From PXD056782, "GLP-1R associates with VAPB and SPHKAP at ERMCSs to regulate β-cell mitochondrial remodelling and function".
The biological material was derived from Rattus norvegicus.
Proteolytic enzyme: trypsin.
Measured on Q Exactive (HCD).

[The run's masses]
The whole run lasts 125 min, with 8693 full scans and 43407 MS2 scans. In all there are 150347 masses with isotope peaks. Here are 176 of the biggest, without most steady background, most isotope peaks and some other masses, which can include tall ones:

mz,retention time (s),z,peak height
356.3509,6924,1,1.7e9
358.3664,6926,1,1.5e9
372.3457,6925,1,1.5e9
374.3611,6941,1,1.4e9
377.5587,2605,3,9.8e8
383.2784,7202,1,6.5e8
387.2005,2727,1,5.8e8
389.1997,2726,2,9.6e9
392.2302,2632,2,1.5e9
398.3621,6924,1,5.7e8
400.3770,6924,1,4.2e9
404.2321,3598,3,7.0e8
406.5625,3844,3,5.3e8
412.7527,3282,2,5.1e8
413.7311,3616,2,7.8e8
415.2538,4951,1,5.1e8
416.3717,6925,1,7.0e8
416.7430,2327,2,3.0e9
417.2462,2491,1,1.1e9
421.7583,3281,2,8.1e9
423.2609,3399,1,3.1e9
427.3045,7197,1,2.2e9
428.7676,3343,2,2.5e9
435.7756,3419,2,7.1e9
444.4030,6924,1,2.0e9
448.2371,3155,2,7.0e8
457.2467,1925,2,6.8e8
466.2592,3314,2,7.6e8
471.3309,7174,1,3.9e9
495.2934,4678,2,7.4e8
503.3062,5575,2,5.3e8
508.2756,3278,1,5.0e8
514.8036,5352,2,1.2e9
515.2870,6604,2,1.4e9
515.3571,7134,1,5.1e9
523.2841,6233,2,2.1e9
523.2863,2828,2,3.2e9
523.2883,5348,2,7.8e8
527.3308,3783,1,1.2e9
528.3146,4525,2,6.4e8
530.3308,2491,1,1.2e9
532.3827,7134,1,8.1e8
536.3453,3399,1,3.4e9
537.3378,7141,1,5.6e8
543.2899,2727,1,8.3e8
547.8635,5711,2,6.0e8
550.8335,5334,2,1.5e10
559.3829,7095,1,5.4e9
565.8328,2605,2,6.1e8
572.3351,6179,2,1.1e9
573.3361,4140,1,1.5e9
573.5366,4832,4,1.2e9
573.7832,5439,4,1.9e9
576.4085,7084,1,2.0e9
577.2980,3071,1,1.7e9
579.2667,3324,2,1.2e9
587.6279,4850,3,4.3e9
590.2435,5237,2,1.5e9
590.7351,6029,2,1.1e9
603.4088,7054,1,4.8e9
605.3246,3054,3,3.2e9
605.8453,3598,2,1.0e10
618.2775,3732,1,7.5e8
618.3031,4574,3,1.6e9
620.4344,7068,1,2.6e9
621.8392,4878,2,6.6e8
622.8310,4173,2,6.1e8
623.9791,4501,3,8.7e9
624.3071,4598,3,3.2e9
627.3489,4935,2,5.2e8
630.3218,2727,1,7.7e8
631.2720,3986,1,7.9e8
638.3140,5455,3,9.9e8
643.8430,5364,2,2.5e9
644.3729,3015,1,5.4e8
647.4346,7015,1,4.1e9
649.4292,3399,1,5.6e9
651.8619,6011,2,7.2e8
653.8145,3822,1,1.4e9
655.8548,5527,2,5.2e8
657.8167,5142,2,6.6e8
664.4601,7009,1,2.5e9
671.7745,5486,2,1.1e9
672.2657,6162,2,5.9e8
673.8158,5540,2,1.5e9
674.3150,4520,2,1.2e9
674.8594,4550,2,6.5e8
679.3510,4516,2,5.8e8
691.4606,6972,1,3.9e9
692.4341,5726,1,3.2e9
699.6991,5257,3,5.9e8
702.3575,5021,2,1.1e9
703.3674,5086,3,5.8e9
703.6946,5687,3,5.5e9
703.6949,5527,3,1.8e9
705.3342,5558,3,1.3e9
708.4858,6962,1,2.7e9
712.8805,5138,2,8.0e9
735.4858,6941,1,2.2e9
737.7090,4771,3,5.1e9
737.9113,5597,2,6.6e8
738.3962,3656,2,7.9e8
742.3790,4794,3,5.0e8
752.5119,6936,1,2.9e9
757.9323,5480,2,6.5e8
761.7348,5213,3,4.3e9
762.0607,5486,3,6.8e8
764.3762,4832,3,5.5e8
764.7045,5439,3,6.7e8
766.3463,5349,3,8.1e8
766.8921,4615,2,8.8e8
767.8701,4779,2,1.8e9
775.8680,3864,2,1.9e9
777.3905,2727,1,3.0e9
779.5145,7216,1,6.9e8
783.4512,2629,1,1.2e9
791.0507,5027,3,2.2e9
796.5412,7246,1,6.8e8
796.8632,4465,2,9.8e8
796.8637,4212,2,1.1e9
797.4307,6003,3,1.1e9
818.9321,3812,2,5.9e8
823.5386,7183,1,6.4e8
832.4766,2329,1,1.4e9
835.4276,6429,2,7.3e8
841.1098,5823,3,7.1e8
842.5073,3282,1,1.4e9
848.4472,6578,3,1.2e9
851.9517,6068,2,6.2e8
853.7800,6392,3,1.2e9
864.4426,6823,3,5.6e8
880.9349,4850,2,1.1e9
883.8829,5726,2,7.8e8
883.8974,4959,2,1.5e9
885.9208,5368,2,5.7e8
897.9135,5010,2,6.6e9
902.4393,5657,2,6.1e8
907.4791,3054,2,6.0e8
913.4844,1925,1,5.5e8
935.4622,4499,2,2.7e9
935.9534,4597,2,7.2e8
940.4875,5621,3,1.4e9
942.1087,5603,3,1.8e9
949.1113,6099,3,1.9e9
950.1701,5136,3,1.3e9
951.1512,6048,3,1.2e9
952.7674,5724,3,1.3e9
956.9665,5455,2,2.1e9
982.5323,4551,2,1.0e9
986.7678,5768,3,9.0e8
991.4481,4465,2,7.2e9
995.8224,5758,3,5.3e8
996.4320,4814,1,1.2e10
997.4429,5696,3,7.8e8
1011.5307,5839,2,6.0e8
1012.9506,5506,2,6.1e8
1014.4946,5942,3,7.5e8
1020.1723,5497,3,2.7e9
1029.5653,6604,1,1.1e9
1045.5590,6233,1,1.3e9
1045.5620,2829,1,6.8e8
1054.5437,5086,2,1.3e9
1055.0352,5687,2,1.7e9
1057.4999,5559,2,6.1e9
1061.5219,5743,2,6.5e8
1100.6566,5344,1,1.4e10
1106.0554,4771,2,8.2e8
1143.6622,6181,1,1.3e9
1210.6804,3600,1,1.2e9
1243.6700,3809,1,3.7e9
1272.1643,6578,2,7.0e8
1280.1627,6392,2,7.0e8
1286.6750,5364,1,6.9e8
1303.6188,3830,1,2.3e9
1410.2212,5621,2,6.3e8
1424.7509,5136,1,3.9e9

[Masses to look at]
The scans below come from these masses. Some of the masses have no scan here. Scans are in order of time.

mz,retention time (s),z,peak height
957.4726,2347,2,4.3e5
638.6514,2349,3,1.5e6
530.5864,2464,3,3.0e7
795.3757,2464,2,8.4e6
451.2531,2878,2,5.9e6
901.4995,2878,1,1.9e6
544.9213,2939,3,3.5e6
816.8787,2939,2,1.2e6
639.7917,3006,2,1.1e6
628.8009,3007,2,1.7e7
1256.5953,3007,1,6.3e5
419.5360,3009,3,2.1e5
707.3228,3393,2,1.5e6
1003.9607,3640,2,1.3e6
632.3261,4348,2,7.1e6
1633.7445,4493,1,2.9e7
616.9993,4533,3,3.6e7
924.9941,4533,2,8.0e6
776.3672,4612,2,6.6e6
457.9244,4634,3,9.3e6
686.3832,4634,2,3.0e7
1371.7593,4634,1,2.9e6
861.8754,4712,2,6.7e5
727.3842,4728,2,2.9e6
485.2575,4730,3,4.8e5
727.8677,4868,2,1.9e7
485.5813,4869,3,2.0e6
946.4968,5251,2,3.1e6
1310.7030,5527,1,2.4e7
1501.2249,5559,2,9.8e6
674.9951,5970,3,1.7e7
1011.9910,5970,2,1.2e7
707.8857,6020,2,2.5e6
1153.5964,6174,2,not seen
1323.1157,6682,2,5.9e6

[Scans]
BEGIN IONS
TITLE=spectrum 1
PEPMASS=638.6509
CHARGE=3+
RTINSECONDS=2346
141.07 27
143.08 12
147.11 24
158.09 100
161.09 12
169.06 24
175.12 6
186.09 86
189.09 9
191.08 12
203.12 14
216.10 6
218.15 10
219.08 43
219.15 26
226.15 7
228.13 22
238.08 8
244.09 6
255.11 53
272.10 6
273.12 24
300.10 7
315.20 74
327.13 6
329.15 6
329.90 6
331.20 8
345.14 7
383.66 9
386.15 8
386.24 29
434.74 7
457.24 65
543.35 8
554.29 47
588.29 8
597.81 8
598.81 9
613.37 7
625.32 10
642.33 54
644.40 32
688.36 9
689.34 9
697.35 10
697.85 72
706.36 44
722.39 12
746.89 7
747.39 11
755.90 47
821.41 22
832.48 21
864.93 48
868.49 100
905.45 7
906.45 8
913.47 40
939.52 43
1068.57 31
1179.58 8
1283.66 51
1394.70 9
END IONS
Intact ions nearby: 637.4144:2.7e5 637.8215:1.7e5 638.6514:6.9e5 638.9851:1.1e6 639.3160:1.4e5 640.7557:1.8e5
Interpreted peaks: 147.11 = y1+, 218.15 = y2+, 315.20 = y3+, 386.24 = y4+, 868.49 = y8+, 434.74 = y8++, 939.52 = y9+, 1068.57 = y10+, 598.81 = y11++, 1283.66 = y12+, 642.33 = y12++, 706.36 = y13++, 755.90 = y14++, 821.41 = y15++, 864.93 = y16++, 186.09 = b2+, 273.12 = b3+, 625.32 = y6-H2O+, 1179.58 = y11-NH3+, 1394.70 = y13-NH3+, 697.35 = y13-H2O++, 697.85 = y13-NH3++, 746.89 = y14-H2O++, 169.06 = b2-NH3+, 255.11 = b3-H2O+, 386.15 = b4-H2O+, 158.09 = a2+, 191.08 = int(SM-CO), 216.10 = int(QS), 219.08 = int(SM), 226.15 = int(PK), 228.13 = int(VQ), 327.13 = int(SQE-H2O), 329.15 = int(QEA), 345.14 = int(SQE), 457.24 = int(KQEA), 554.29 = int(PKQEA), 747.39 = y14-H2O++ isotope
Putative peptide: NASMVQSQEAPKQEAPAK
Certainty: 99%

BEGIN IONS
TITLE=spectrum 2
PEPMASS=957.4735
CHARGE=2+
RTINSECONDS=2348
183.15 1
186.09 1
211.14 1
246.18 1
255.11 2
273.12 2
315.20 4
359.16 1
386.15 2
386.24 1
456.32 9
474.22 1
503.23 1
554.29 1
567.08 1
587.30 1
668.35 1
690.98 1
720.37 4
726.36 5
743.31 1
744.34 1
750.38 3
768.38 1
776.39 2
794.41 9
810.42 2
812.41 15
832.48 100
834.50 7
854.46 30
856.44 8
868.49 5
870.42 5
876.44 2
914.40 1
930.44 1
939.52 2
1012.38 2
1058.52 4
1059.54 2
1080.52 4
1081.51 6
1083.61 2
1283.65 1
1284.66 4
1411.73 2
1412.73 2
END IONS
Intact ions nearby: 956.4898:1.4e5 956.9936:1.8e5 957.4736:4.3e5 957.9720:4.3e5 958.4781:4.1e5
The same neutral mass as scan 1, at another charge and at about the same time. Shared peaks include that scan's b2+, b3+, y3+, y4+, y8+, y9+ and y12+.
Interpreted peaks: 315.20 = y3+, 386.24 = y4+, 868.49 = y8+, 939.52 = y9+, 1283.65 = y12+, 1411.73 = y13+, 186.09 = b2+, 273.12 = b3+, 503.23 = b5+, 812.41 = y15-H2O++, 255.11 = b3-H2O+, 386.15 = b4-H2O+, 1412.73 = y13+ isotope
Putative peptide: NASMVQSQEAPKQEAPAK
Certainty: 90%

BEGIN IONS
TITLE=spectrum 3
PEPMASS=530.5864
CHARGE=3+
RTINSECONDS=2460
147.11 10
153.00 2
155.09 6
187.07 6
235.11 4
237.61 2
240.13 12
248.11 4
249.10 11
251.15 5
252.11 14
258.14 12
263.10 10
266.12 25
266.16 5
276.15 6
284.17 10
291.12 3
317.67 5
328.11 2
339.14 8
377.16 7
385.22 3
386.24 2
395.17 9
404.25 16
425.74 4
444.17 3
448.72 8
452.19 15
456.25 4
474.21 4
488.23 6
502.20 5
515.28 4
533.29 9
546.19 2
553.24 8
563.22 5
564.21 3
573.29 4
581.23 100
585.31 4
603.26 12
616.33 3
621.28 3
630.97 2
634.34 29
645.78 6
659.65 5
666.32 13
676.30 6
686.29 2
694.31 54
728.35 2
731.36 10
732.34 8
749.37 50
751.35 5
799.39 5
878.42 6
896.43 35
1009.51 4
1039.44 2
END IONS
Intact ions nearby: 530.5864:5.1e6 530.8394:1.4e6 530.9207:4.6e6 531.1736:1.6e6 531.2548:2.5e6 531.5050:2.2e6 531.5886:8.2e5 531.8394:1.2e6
Interpreted peaks: 147.11 = y1+, 276.15 = y2+, 404.25 = y3+, 533.29 = y4+, 634.34 = y5+, 317.67 = y5++, 749.37 = y6+, 896.43 = y7+, 448.72 = y7++, 1009.51 = y8+, 266.12 = b2+, 395.17 = b3+, 452.19 = b4+, 581.23 = b5+, 291.12 = b5++, 694.31 = b6+, 258.14 = y2-H2O+, 386.24 = y3-H2O+, 515.28 = y4-H2O+, 616.33 = y5-H2O+, 731.36 = y6-H2O+, 732.34 = y6-NH3+, 878.42 = y7-H2O+, 248.11 = b2-H2O+, 249.10 = b2-NH3+, 377.16 = b3-H2O+, 563.22 = b5-H2O+, 564.21 = b5-NH3+, 676.30 = b6-H2O+, 1039.44 = b9-H2O+, 553.24 = a5+, 666.32 = a6+, 187.07 = int(EG), 235.11 = int(FD-CO), 263.10 = int(FD), 444.17 = int(QEGE), 488.23 = int(TEKE)
Putative peptide: HQEGEIFDTEKEK
Certainty: 99%

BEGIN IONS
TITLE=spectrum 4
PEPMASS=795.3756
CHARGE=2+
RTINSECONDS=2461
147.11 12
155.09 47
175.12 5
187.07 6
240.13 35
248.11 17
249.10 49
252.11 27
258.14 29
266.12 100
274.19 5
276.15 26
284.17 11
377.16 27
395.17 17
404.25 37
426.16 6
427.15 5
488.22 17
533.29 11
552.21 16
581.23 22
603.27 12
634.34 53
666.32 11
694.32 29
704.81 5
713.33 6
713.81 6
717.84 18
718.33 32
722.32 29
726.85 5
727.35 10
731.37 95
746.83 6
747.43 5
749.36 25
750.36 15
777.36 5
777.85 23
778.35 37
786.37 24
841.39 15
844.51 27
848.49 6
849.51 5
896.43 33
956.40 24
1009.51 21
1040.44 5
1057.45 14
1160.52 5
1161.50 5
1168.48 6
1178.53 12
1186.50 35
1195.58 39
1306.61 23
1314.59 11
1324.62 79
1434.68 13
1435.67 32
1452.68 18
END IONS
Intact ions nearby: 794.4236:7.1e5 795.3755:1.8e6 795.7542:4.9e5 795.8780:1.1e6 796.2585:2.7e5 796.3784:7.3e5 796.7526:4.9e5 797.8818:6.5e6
Same neutral mass as scan 3, at another charge and at about the same time. The peaks in common include scan 3's y1+, y2+, y3+, y4+, y5+, y6+, y7+ and y8+.
Interpreted peaks: 147.11 = y1+, 276.15 = y2+, 404.25 = y3+, 533.29 = y4+, 634.34 = y5+, 749.36 = y6+, 896.43 = y7+, 1009.51 = y8+, 1195.58 = y10+, 1324.62 = y11+, 1452.68 = y12+, 726.85 = y12++, 266.12 = b2+, 395.17 = b3+, 581.23 = b5+, 694.32 = b6+, 841.39 = b7+, 956.40 = b8+, 1057.45 = b9+, 1186.50 = b10+, 1314.59 = b11+, 722.32 = b12++, 258.14 = y2-H2O+, 1306.61 = y11-H2O+, 1434.68 = y12-H2O+, 1435.67 = y12-NH3+, 717.84 = y12-H2O++, 718.33 = y12-NH3++, 248.11 = b2-H2O+, 249.10 = b2-NH3+, 377.16 = b3-H2O+, 1040.44 = b9-NH3+, 1168.48 = b10-H2O+, 713.81 = b12-NH3++, 666.32 = a6+, 786.37 = precursor-H2O++, 187.07 = int(EG)
Putative peptide: HQEGEIFDTEKEK
Certainty: 99%

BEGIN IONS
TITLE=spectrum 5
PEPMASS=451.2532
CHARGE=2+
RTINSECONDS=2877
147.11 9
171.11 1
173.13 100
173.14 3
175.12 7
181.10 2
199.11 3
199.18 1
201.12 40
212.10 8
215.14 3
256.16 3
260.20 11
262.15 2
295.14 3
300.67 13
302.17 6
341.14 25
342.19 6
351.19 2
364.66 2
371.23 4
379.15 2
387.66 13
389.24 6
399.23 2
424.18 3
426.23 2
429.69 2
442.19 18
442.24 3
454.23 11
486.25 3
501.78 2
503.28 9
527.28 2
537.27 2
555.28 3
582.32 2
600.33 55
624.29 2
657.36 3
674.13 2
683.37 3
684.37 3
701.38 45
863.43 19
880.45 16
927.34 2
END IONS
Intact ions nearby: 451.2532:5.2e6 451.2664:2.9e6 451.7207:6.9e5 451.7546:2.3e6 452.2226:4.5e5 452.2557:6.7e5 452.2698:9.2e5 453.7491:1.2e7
Interpreted peaks: 147.11 = y1+, 260.20 = y2+, 389.24 = y3+, 503.28 = y4+, 600.33 = y5+, 300.67 = y5++, 701.38 = y6+, 351.19 = y6++, 201.12 = b2+, 302.17 = b3+, 371.23 = y3-H2O+, 486.25 = y4-NH3+, 582.32 = y5-H2O+, 683.37 = y6-H2O+, 342.19 = y6-H2O++, 624.29 = b6-H2O+, 173.13 = a2+, 442.24 = precursor-H2O++, 171.11 = int(TP-CO), 181.10 = int(TP-H2O), 199.11 = int(TP), 212.10 = int(PN), 215.14 = int(LT), 341.14 = int(PNE), 426.23 = int(LTPN), 442.19 = int(TPNE), 454.23 = int(PNEI)
Putative peptide: SLTPNEIK
Certainty: 99%

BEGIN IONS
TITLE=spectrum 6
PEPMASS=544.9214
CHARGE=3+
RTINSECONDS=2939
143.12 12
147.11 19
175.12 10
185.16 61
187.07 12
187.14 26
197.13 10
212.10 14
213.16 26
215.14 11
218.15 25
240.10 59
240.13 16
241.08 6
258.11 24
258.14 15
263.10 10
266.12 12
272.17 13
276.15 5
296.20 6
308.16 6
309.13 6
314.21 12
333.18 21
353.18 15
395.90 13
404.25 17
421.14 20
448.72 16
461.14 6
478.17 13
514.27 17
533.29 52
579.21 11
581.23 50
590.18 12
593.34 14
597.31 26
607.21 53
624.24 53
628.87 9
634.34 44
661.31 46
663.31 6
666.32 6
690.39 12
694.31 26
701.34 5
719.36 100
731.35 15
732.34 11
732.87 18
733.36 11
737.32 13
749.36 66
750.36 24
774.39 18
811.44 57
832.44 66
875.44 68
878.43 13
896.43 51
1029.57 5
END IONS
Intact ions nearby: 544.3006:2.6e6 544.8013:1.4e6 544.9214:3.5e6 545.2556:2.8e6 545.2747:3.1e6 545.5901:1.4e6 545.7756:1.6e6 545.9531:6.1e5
Relative to scan 3, this peptide measures about 43.00 Da heavier. Recurring here: that scan's y1+, y2+, y3+, y4+, y5+, y6+, y7+ and y7++. Moved by the same mass: scan 3's b2+ to 309.13, b5+ to 624.24, b6+ to 737.32.
Interpreted peaks: 147.11 = y1+, 276.15 = y2+, 404.25 = y3+, 533.29 = y4+, 634.34 = y5+, 749.36 = y6+, 896.43 = y7+, 448.72 = y7++, 309.13 = b2+, 624.24 = b5+, 737.32 = b6+, 258.14 = y2-H2O+, 731.35 = y6-H2O+, 732.34 = y6-NH3+, 878.43 = y7-H2O+, 421.14 = b3-NH3+, 478.17 = b4-NH3+, 607.21 = b5-NH3+
Putative peptide: [Carbamyl]-HQEGEIFDTEKEK
Certainty: 90%

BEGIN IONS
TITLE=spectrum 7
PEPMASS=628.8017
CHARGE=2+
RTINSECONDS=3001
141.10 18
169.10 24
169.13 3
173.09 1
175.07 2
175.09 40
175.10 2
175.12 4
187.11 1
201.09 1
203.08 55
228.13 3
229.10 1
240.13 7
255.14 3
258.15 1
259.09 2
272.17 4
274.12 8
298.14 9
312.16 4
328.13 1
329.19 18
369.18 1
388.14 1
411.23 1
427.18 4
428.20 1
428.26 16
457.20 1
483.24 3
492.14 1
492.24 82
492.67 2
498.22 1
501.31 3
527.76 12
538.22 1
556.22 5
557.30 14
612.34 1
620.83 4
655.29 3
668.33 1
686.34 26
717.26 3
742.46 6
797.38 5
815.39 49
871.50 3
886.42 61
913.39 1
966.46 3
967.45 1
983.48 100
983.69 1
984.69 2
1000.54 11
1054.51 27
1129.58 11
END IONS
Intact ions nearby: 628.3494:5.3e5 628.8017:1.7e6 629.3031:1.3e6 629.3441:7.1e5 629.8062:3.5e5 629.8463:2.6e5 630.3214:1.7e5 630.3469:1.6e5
Interpreted peaks: 175.12 = y1+, 272.17 = y2+, 329.19 = y3+, 428.26 = y4+, 557.30 = y5+, 686.34 = y6+, 815.39 = y7+, 886.42 = y8+, 983.48 = y9+, 492.24 = y9++, 1054.51 = y10+, 527.76 = y10++, 203.08 = b2+, 274.12 = b3+, 255.14 = y2-NH3+, 312.16 = y3-NH3+, 411.23 = y4-NH3+, 668.33 = y6-H2O+, 797.38 = y7-H2O+, 483.24 = y9-H2O++, 175.09 = a2+, 141.10 = int(AP-CO), 169.10 = int(AP), 173.09 = int(AE-CO), 201.09 = int(AE), 240.13 = int(APA), 259.09 = int(EE), 298.14 = int(PAE), 369.18 = int(APAE), 427.18 = int(PAEE), 556.22 = int(PAEEE), 655.29 = int(PAEEEV)
Putative peptide: AMAPAEEEVGPR
Certainty: 99%
Another precursor seems to contribute: KEEELQAALAR (2+), giving 258.15 = b2+, 501.31 = y5+, 742.46 = y7+, 871.50 = y8+, 1000.54 = y9+, 1129.58 = y10+

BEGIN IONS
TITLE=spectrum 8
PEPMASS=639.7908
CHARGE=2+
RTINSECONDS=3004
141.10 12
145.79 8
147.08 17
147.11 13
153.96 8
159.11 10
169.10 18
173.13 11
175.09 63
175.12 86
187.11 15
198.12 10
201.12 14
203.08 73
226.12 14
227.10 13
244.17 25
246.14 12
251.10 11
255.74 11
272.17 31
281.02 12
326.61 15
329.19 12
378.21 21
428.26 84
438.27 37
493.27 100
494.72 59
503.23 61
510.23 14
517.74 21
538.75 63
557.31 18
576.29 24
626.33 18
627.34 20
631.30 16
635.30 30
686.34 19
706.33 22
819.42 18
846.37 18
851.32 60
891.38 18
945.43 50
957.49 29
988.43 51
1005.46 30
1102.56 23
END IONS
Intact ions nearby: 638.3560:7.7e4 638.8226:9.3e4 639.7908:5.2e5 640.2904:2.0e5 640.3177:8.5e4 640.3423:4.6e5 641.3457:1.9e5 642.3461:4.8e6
Relative to scan 7, this peptide measures about 21.98 Da heavier. The peaks in common include scan 7's b2+, y1+, y2+, y3+, y4+, y5+ and y6+. Shifted by that mass, divided by the ion's charge: scan 7's y9+ to 1005.46, y9++ to 503.23, y10++ to 538.75.
Interpreted peaks: 175.12 = y1+, 272.17 = y2+, 329.19 = y3+, 428.26 = y4+, 557.31 = y5+, 686.34 = y6+, 1005.46 = y9+, 503.23 = y9++, 538.75 = y10++, 203.08 = b2+, 851.32 = b8+, 891.38 = y8-NH3+, 988.43 = y9-NH3+, 494.72 = y9-NH3++, 175.09 = a2+, 141.10 = int(AP-CO), 169.10 = int(AP)
Putative peptide: AMAPAEEEVGPR and a sodium ion in place of a proton (+21.982 Da), position not fixed by the fragments
Certainty: 90%

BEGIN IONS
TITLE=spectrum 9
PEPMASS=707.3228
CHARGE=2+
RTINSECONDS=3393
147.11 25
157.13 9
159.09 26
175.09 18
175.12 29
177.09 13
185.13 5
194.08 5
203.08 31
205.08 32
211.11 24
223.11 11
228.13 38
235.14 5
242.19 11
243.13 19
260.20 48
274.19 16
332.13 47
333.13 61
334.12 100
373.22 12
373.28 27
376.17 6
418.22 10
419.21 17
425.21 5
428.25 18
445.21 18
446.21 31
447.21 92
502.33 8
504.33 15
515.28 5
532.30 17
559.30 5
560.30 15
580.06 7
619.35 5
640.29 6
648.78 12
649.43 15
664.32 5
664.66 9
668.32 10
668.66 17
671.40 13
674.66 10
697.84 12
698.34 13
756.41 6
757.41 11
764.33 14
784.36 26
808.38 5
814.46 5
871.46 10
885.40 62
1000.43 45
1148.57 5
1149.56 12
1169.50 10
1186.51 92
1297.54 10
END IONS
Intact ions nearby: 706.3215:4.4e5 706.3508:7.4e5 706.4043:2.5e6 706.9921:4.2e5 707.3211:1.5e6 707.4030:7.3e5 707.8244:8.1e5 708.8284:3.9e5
Interpreted peaks: 175.12 = y1+, 425.21 = y3+, 784.36 = y7+, 885.40 = y8+, 1000.43 = y9+, 1186.51 = y10+, 228.13 = b2+, 1297.54 = y11-NH3+, 648.78 = y11-H2O++, 211.11 = b2-NH3+, 159.09 = immonium W
Putative peptide: VQWDTGSTNSYR
Certainty: 99%

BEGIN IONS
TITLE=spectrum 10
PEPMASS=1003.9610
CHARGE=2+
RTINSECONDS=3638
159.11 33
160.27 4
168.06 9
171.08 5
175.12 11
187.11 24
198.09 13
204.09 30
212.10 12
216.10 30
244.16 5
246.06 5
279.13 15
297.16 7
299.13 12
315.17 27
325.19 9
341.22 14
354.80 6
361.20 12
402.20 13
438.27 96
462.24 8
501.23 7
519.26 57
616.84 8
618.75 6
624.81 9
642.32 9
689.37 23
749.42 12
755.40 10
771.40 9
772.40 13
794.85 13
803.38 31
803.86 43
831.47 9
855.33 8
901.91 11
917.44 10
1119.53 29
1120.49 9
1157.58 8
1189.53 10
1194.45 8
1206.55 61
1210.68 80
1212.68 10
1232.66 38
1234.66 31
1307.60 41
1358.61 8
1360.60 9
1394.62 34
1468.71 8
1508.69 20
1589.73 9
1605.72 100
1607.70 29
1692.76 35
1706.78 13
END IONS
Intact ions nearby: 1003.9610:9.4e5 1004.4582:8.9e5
Interpreted peaks: 175.12 = y1+, 361.20 = y2+, 462.24 = y3+, 519.26 = y4+, 689.37 = y6+, 917.44 = y8+, 1119.53 = y10+, 1206.55 = y11+, 1307.60 = y12+, 1394.62 = y13+, 1508.69 = y14+, 1605.72 = y15+, 803.38 = y15++, 1692.76 = y16+, 187.11 = b2+, 315.17 = b3+, 402.20 = b4+, 1189.53 = y11-NH3+, 794.85 = y15-NH3++, 901.91 = y17-H2O++, 297.16 = b3-H2O+, 159.11 = a2+, 198.09 = int(QS-H2O), 212.10 = int(PN), 216.10 = int(QS), 299.13 = int(SPN)
Putative peptide: SVQSPNSTSDSNNGLGTWR
Certainty: 99%

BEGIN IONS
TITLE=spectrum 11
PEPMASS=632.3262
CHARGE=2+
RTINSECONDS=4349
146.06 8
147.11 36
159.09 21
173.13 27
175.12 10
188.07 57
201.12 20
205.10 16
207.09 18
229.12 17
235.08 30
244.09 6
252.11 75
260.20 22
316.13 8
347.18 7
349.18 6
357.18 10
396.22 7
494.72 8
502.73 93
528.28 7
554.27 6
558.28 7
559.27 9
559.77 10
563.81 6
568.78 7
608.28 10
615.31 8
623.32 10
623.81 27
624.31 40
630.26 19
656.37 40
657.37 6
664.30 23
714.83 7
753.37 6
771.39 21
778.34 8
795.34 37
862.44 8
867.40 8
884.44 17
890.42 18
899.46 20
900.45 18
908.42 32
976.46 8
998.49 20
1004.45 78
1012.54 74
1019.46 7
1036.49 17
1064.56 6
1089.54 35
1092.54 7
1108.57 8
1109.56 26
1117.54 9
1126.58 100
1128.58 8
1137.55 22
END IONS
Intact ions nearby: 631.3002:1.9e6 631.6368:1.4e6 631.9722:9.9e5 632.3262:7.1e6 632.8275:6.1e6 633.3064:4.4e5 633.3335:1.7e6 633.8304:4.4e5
Interpreted peaks: 147.11 = y1+, 260.20 = y2+, 771.39 = y6+, 899.46 = y7+, 1012.54 = y8+, 1126.58 = y9+, 252.11 = b2+, 630.26 = b5+, 890.42 = b7+, 1004.45 = b8+, 502.73 = b8++, 1117.54 = b9+, 559.27 = b9++, 1108.57 = y9-H2O+, 1109.56 = y9-NH3+, 235.08 = b2-NH3+, 347.18 = b3-H2O+, 976.46 = a8+, 1089.54 = a9+, 623.32 = precursor-H2O++, 623.81 = precursor-NH3++, 624.31 = precursor-NH3++ isotope
Putative peptide: HNLQDFINIK plus a sodium ion in place of a proton (+21.982 Da), site not determined
Certainty: 90%

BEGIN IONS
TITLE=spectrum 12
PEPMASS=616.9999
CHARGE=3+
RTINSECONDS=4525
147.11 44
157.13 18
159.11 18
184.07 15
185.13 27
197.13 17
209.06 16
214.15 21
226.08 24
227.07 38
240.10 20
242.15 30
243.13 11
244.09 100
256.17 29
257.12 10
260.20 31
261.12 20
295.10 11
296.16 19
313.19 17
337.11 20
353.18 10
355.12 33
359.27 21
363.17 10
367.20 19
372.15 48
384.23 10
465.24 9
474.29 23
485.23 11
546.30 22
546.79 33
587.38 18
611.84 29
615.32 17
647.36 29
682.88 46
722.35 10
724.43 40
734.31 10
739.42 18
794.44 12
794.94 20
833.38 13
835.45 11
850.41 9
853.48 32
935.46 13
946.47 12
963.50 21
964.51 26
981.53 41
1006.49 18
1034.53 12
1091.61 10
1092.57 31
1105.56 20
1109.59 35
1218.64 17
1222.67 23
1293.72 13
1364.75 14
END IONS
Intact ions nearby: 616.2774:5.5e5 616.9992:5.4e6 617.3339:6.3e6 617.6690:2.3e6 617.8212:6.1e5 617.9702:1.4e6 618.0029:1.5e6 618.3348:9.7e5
Interpreted peaks: 147.11 = y1+, 260.20 = y2+, 359.27 = y3+, 474.29 = y4+, 587.38 = y5+, 724.43 = y6+, 853.48 = y7+, 981.53 = y8+, 1109.59 = y9+, 1222.67 = y10+, 611.84 = y10++, 1293.72 = y11+, 647.36 = y11++, 1364.75 = y12+, 682.88 = y12++, 739.42 = y13++, 244.09 = b2+, 372.15 = b3+, 485.23 = b4+, 964.51 = y8-NH3+, 1092.57 = y9-NH3+, 546.30 = y9-H2O++, 546.79 = y9-NH3++, 794.44 = y14-H2O++, 794.94 = y14-NH3++, 226.08 = b2-H2O+, 227.07 = b2-NH3+, 355.12 = b3-NH3+, 157.13 = int(LA-CO), 185.13 = int(LA), 214.15 = int(QL-CO), 242.15 = int(QL), 256.17 = int(LAA), 257.12 = int(QQ), 313.19 = int(QLA), 384.23 = int(QLAA), 465.24 = int(HLDV)
Putative peptide: DQQLAALQQEHLDVIK
Certainty: 99%

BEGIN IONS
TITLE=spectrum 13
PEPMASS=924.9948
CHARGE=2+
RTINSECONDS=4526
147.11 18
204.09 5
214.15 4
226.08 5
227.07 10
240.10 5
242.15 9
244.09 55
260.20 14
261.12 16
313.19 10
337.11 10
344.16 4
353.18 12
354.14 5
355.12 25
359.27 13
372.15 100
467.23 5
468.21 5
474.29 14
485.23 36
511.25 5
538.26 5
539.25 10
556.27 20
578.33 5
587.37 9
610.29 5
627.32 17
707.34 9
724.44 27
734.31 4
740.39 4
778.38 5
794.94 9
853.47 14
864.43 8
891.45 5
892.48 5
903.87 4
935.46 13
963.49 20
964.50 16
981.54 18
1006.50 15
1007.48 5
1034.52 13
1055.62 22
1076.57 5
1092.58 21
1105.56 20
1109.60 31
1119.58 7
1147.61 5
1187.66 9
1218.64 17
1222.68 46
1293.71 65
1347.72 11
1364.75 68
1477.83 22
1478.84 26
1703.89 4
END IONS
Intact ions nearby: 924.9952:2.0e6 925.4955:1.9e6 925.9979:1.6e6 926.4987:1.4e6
The same neutral mass as scan 12, at another charge and at about the same time. Recurring here: that scan's y5+, y6+, y7+, y8+, y9+, y10+, y11+ and y12+.
Interpreted peaks: 147.11 = y1+, 260.20 = y2+, 359.27 = y3+, 474.29 = y4+, 587.37 = y5+, 724.44 = y6+, 853.47 = y7+, 981.54 = y8+, 1109.60 = y9+, 1222.68 = y10+, 1293.71 = y11+, 1364.75 = y12+, 1477.83 = y13+, 244.09 = b2+, 372.15 = b3+, 485.23 = b4+, 556.27 = b5+, 627.32 = b6+, 740.39 = b7+, 964.50 = y8-NH3+, 1092.58 = y9-NH3+, 1347.72 = y12-NH3+, 794.94 = y14-NH3++, 226.08 = b2-H2O+, 227.07 = b2-NH3+, 354.14 = b3-H2O+, 355.12 = b3-NH3+, 467.23 = b4-H2O+, 468.21 = b4-NH3+, 538.26 = b5-H2O+, 539.25 = b5-NH3+, 610.29 = b6-NH3+, 344.16 = a3+, 214.15 = int(QL-CO), 242.15 = int(QL), 313.19 = int(QLA), 1478.84 = y13+ isotope
Putative peptide: DQQLAALQQEHLDVIK
Certainty: 99%

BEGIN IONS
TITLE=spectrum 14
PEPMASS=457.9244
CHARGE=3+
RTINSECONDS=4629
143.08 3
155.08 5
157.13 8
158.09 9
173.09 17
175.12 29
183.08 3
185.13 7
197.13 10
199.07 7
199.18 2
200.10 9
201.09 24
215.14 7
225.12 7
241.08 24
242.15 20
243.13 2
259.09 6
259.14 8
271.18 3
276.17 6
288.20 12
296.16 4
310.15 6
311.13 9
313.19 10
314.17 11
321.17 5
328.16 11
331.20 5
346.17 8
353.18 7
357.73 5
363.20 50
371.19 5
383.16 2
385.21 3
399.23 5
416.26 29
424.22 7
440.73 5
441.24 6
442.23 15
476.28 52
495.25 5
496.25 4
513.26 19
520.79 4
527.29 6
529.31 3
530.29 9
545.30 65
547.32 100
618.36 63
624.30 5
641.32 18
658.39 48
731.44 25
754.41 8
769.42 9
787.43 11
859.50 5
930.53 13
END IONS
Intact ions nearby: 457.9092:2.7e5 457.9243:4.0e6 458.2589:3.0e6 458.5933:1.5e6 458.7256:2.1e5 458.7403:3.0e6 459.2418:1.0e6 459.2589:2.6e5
Interpreted peaks: 175.12 = y1+, 276.17 = y2+, 363.20 = y3+, 476.28 = y4+, 547.32 = y5+, 618.36 = y6+, 731.44 = y7+, 859.50 = y8+, 930.53 = y9+, 201.09 = b2+, 314.17 = b3+, 442.23 = b4+, 513.26 = b5+, 641.32 = b6+, 754.41 = b7+, 158.09 = y1-NH3+, 259.14 = y2-NH3+, 346.17 = y3-NH3+, 529.31 = y5-H2O+, 530.29 = y5-NH3+, 520.79 = y10-H2O++, 183.08 = b2-H2O+, 296.16 = b3-H2O+, 424.22 = b4-H2O+, 495.25 = b5-H2O+, 624.30 = b6-NH3+, 173.09 = a2+, 143.08 = int(AA), 157.13 = int(LA-CO), 185.13 = int(LA), 200.10 = int(QA), 215.14 = int(EL-CO), 225.12 = int(EL-H2O), 242.15 = int(LQ), 243.13 = int(EL), 313.19 = int(LQA), 328.16 = int(QAQ), 353.18 = int(ELQ-H2O), 371.19 = int(ELQ), 441.24 = int(LQAQ)
Putative peptide: AELQAQLAALSTR
Certainty: 99%

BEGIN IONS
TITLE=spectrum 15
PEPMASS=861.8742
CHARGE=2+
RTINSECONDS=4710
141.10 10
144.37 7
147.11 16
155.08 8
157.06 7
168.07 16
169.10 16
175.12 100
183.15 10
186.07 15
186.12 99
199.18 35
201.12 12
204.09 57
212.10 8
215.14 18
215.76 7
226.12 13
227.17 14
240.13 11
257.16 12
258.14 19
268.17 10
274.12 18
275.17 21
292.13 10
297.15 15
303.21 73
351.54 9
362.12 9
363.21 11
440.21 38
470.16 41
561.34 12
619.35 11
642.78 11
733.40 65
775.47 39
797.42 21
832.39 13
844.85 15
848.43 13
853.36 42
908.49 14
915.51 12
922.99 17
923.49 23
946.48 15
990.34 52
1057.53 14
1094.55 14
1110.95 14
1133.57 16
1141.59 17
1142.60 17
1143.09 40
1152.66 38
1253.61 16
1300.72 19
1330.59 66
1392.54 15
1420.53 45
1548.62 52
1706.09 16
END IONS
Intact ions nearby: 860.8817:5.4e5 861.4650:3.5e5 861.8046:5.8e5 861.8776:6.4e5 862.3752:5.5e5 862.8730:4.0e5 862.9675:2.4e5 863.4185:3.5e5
Interpreted peaks: none
Putative peptide: no confident match

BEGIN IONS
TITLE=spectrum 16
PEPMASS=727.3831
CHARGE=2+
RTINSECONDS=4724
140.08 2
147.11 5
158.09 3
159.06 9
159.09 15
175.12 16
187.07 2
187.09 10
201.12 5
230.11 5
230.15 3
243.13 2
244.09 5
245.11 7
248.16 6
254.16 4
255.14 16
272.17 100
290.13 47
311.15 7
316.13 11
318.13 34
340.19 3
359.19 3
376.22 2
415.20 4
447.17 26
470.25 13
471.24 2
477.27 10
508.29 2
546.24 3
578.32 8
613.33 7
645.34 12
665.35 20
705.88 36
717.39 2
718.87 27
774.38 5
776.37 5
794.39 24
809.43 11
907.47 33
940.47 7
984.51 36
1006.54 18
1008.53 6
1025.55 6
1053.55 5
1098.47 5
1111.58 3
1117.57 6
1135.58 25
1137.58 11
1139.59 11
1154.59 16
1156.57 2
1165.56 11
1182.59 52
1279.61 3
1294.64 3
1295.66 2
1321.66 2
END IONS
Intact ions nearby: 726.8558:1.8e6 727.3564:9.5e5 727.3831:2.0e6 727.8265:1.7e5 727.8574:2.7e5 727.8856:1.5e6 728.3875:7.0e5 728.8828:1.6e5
Interpreted peaks: 175.12 = y1+, 272.17 = y2+, 645.34 = y5+, 774.38 = y6+, 984.51 = y8+, 470.25 = b4+, 809.43 = b7+, 940.47 = b8+, 1053.55 = b9+, 1182.59 = b10+, 158.09 = y1-NH3+, 254.16 = y2-H2O+, 255.14 = y2-NH3+, 1294.64 = y11-NH3+, 1165.56 = b10-NH3+, 1025.55 = a9+, 1154.59 = a10+, 718.87 = precursor-NH3++, 340.19 = int(PLE)
Putative peptide: [Carbamyl]-VNGRPLEMIEPR
Certainty: 90%

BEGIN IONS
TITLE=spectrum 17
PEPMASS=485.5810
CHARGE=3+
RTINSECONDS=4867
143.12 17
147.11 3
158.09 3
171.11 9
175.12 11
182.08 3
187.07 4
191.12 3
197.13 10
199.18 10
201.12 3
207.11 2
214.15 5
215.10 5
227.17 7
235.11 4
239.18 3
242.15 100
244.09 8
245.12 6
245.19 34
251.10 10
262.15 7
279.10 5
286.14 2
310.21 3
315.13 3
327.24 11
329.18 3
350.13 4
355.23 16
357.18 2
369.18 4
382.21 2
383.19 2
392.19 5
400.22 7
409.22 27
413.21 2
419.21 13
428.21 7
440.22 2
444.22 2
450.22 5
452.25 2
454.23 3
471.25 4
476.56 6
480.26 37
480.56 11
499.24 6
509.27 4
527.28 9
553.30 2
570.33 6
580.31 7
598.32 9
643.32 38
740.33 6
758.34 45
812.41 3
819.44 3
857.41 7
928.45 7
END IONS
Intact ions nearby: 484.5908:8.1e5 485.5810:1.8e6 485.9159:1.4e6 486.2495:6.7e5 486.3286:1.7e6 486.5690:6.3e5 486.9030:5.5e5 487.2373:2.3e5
Interpreted peaks: 175.12 = y1+, 262.15 = y2+, 409.22 = y3+, 480.26 = y4+, 643.32 = y5+, 758.34 = y6+, 857.41 = y7+, 928.45 = y8+, 171.11 = b2+, 357.18 = b4+, 527.28 = b6+, 598.32 = b7+, 812.41 = b9+, 158.09 = y1-NH3+, 245.12 = y2-NH3+, 392.19 = y3-NH3+, 740.33 = y6-H2O+, 509.27 = b6-H2O+, 580.31 = b7-H2O+, 143.12 = a2+, 329.18 = a4+, 570.33 = a7+, 187.07 = int(GE), 207.11 = int(YA-CO), 215.10 = int(VD), 235.11 = int(YA), 242.15 = int(GLA), 244.09 = int(GEG), 251.10 = int(DY-CO), 279.10 = int(DY), 286.14 = int(AVD), 315.13 = int(AGEG), 350.13 = int(DYA)
Putative peptide: VAGEGLAVDYAFSR
Certainty: 99%

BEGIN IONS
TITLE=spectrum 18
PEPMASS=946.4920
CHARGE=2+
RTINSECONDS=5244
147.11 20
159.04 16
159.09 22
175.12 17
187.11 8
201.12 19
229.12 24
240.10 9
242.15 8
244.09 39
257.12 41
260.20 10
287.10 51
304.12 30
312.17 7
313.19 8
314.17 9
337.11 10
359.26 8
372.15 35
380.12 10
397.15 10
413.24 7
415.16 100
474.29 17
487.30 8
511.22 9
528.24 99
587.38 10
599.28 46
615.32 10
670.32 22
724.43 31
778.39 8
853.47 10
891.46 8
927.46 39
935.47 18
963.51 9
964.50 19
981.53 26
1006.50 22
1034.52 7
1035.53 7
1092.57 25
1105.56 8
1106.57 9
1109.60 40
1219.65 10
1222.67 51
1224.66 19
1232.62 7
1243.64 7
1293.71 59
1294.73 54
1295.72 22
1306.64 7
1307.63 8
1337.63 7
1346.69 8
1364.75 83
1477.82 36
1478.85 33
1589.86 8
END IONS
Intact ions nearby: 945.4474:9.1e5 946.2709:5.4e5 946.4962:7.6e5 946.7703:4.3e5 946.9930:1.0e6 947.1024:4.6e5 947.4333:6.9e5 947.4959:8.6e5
Compared with scan 12, this peptide measures about 42.99 Da heavier. Recurring here: that scan's y5+, y6+, y7+, y8+, y9+, y10+, y11+ and y12+.
Interpreted peaks: 147.11 = y1+, 260.20 = y2+, 359.26 = y3+, 474.29 = y4+, 587.38 = y5+, 724.43 = y6+, 853.47 = y7+, 981.53 = y8+, 1109.60 = y9+, 1222.67 = y10+, 1293.71 = y11+, 1364.75 = y12+, 1477.82 = y13+, 159.04 = b1+, 287.10 = b2+, 415.16 = b3+, 528.24 = b4+, 599.28 = b5+, 670.32 = b6+, 964.50 = y8-NH3+, 1092.57 = y9-NH3+, 397.15 = b3-H2O+, 511.22 = b4-NH3+, 201.12 = int(LD-CO), 229.12 = int(LD), 242.15 = int(QL), 257.12 = int(QQ), 313.19 = int(QLA)
Putative peptide: [Carbamyl]-DQQLAALQQEHLDVIK
Certainty: 90%

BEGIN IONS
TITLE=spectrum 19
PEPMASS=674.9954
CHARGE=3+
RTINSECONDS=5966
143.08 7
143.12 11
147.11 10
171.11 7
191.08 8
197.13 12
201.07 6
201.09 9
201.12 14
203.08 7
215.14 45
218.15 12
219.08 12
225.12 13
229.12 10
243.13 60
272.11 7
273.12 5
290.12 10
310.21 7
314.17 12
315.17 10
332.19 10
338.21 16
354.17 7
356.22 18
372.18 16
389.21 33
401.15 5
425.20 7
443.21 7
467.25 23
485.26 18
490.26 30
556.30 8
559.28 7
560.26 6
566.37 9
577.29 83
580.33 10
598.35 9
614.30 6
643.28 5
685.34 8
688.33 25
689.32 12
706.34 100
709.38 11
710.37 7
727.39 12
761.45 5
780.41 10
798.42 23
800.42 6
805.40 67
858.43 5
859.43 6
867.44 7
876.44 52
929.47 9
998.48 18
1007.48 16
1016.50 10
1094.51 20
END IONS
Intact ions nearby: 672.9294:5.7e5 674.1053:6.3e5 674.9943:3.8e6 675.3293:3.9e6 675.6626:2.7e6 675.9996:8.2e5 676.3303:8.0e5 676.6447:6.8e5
Interpreted peaks: 147.11 = y1+, 218.15 = y2+, 332.19 = y3+, 389.21 = y4+, 490.26 = y5+, 577.29 = y6+, 706.34 = y7+, 805.40 = y8+, 876.44 = y9+, 1007.48 = y10+, 1094.51 = y11+, 243.13 = b2+, 356.22 = b3+, 485.26 = b4+, 598.35 = b5+, 727.39 = b6+, 798.42 = b7+, 929.47 = b8+, 1016.50 = b9+, 201.12 = y2-NH3+, 315.17 = y3-NH3+, 559.28 = y6-H2O+, 688.33 = y7-H2O+, 858.43 = y9-H2O+, 225.12 = b2-H2O+, 338.21 = b3-H2O+, 467.25 = b4-H2O+, 580.33 = b5-H2O+, 709.38 = b6-H2O+, 780.41 = b7-H2O+, 998.48 = b9-H2O+, 215.14 = a2+, 143.12 = int(AV-CO), 171.11 = int(AV), 191.08 = int(MS-CO), 201.07 = int(MS-H2O), 201.09 = int(EA), 203.08 = int(AM), 219.08 = int(MS), 229.12 = int(VE), 272.11 = int(AMS-H2O), 273.12 = int(TGN), 290.12 = int(AMS), 314.17 = int(LEA), 443.21 = int(ELEA)
Putative peptide: ELLELEAMSMAVESTGNAK
Certainty: 99%

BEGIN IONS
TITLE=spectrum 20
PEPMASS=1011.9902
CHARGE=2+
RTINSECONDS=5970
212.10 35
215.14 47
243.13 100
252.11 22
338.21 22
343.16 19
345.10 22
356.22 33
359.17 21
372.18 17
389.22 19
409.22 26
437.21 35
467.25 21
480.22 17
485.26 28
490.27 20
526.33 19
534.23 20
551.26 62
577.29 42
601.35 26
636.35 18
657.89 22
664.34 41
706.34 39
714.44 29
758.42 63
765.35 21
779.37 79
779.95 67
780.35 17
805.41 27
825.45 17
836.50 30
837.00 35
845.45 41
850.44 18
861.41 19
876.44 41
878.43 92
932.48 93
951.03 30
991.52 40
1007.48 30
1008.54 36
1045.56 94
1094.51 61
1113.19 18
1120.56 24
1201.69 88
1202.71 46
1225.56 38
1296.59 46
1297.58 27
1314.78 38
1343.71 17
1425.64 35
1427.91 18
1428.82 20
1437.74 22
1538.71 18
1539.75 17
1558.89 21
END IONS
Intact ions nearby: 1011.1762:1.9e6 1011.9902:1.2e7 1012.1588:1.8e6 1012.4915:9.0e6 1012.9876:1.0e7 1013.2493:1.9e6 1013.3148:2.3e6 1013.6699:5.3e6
Same neutral mass as scan 19, in a different charge state and at about the same time. Recurring here: that scan's y4+, y5+, y6+, y7+, y8+, y9+, y10+ and y11+.
Interpreted peaks: 389.22 = y4+, 490.27 = y5+, 577.29 = y6+, 706.34 = y7+, 805.41 = y8+, 876.44 = y9+, 1007.48 = y10+, 1094.51 = y11+, 1225.56 = y12+, 1296.59 = y13+, 1425.64 = y14+, 1538.71 = y15+, 243.13 = b2+, 356.22 = b3+, 485.26 = b4+, 338.21 = b3-H2O+, 467.25 = b4-H2O+, 215.14 = a2+
Putative peptide: ELLELEAMSMAVESTGNAK
Certainty: 99%

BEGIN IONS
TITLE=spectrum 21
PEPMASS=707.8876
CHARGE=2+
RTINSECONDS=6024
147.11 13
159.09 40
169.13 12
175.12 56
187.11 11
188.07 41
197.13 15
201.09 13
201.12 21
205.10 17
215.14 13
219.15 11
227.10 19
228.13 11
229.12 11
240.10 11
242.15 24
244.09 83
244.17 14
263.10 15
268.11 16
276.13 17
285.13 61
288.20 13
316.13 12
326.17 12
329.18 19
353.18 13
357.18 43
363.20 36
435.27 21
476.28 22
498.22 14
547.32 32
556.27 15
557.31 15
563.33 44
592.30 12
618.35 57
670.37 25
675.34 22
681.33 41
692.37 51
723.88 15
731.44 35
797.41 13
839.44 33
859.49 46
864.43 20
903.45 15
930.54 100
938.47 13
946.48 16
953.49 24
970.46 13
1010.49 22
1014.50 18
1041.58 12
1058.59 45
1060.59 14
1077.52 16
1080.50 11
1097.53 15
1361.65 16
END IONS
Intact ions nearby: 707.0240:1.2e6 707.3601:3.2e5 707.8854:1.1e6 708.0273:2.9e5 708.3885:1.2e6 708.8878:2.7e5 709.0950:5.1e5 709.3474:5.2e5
Against scan 14, this peptide measures about 43.01 Da heavier. The peaks in common include that scan's y1+, y3+, y4+, y5+, y6+, y7+, y8+ and y9+. Shifted by that mass: that scan's b2+ to 244.09, b3+ to 357.18, b5+ to 556.27, b7+ to 797.41.
Interpreted peaks: 175.12 = y1+, 363.20 = y3+, 476.28 = y4+, 547.32 = y5+, 618.35 = y6+, 731.44 = y7+, 859.49 = y8+, 930.54 = y9+, 1058.59 = y10+, 244.09 = b2+, 357.18 = b3+, 556.27 = b5+, 797.41 = b7+, 1041.58 = y10-NH3+, 329.18 = a3+
Putative peptide: [Carbamyl]-AELQAQLAALSTR
Certainty: 85%

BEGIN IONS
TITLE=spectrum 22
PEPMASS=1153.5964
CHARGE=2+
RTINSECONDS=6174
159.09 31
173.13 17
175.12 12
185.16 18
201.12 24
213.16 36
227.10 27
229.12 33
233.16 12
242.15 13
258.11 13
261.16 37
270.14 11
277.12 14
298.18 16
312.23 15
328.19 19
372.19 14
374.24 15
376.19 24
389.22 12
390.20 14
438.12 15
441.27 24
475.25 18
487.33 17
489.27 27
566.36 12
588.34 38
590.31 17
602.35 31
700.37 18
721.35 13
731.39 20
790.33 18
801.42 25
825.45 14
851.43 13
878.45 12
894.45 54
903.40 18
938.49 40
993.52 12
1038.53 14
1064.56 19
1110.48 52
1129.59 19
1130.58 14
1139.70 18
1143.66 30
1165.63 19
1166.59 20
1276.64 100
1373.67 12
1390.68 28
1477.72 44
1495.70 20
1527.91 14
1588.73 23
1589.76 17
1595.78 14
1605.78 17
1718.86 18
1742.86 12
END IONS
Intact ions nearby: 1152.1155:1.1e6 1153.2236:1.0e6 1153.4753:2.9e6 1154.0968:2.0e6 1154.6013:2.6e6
Interpreted peaks: 261.16 = y2+, 374.24 = y3+, 487.33 = y4+, 602.35 = y5+, 731.39 = y6+, 894.45 = y7+, 993.52 = y8+, 1064.56 = y9+, 1276.64 = y11+, 1390.68 = y12+, 1477.72 = y13+, 1605.78 = y14+, 1718.86 = y15+, 213.16 = b2+, 312.23 = b3+, 441.27 = b4+, 588.34 = b5+, 1373.67 = y12-NH3+, 851.43 = y15-NH3++, 1038.53 = y18-H2O++, 185.16 = a2+, 201.12 = int(VE-CO), 229.12 = int(VE), 242.15 = int(LQ), 277.12 = int(EF), 328.19 = int(VVE), 372.19 = int(EFL-H2O), 376.19 = int(VEF), 389.22 = int(FLQ), 390.20 = int(EFL), 475.25 = int(VVEF), 489.27 = int(VEFL)
Putative peptide: IVVEFLQSNPDAVYEDLINK
Certainty: 99%

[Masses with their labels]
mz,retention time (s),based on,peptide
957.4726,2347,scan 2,NASMVQSQEAPKQEAPAK
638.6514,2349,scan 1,NASMVQSQEAPKQEAPAK
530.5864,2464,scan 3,HQEGEIFDTEKEK
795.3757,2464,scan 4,HQEGEIFDTEKEK
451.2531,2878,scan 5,SLTPNEIK
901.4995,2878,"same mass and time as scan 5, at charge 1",SLTPNEIK
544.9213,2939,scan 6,[Carbamyl]-HQEGEIFDTEKEK
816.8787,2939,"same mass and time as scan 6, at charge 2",[Carbamyl]-HQEGEIFDTEKEK
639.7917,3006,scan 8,AMAPAEEEVGPR with a sodium ion in place of a proton (+21.982 Da); the site is not settled
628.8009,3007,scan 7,AMAPAEEEVGPR
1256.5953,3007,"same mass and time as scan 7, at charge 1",AMAPAEEEVGPR
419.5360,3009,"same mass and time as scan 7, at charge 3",AMAPAEEEVGPR
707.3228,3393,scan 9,VQWDTGSTNSYR
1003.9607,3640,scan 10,SVQSPNSTSDSNNGLGTWR
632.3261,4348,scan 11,HNLQDFINIK with a sodium ion in place of a proton (+21.982 Da) (unlocalised)
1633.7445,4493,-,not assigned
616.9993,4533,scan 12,DQQLAALQQEHLDVIK
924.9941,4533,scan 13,DQQLAALQQEHLDVIK
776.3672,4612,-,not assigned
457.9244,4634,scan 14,AELQAQLAALSTR
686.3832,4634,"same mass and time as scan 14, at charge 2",AELQAQLAALSTR
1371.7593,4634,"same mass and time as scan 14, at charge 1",AELQAQLAALSTR
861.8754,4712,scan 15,not assigned
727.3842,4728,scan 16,[Carbamyl]-VNGRPLEMIEPR
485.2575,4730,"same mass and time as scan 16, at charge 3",[Carbamyl]-VNGRPLEMIEPR
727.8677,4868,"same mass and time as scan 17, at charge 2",VAGEGLAVDYAFSR
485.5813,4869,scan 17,VAGEGLAVDYAFSR
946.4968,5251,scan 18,[Carbamyl]-DQQLAALQQEHLDVIK
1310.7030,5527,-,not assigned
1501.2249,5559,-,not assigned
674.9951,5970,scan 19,ELLELEAMSMAVESTGNAK
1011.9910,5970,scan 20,ELLELEAMSMAVESTGNAK
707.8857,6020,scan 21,[Carbamyl]-AELQAQLAALSTR
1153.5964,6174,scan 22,IVVEFLQSNPDAVYEDLINK
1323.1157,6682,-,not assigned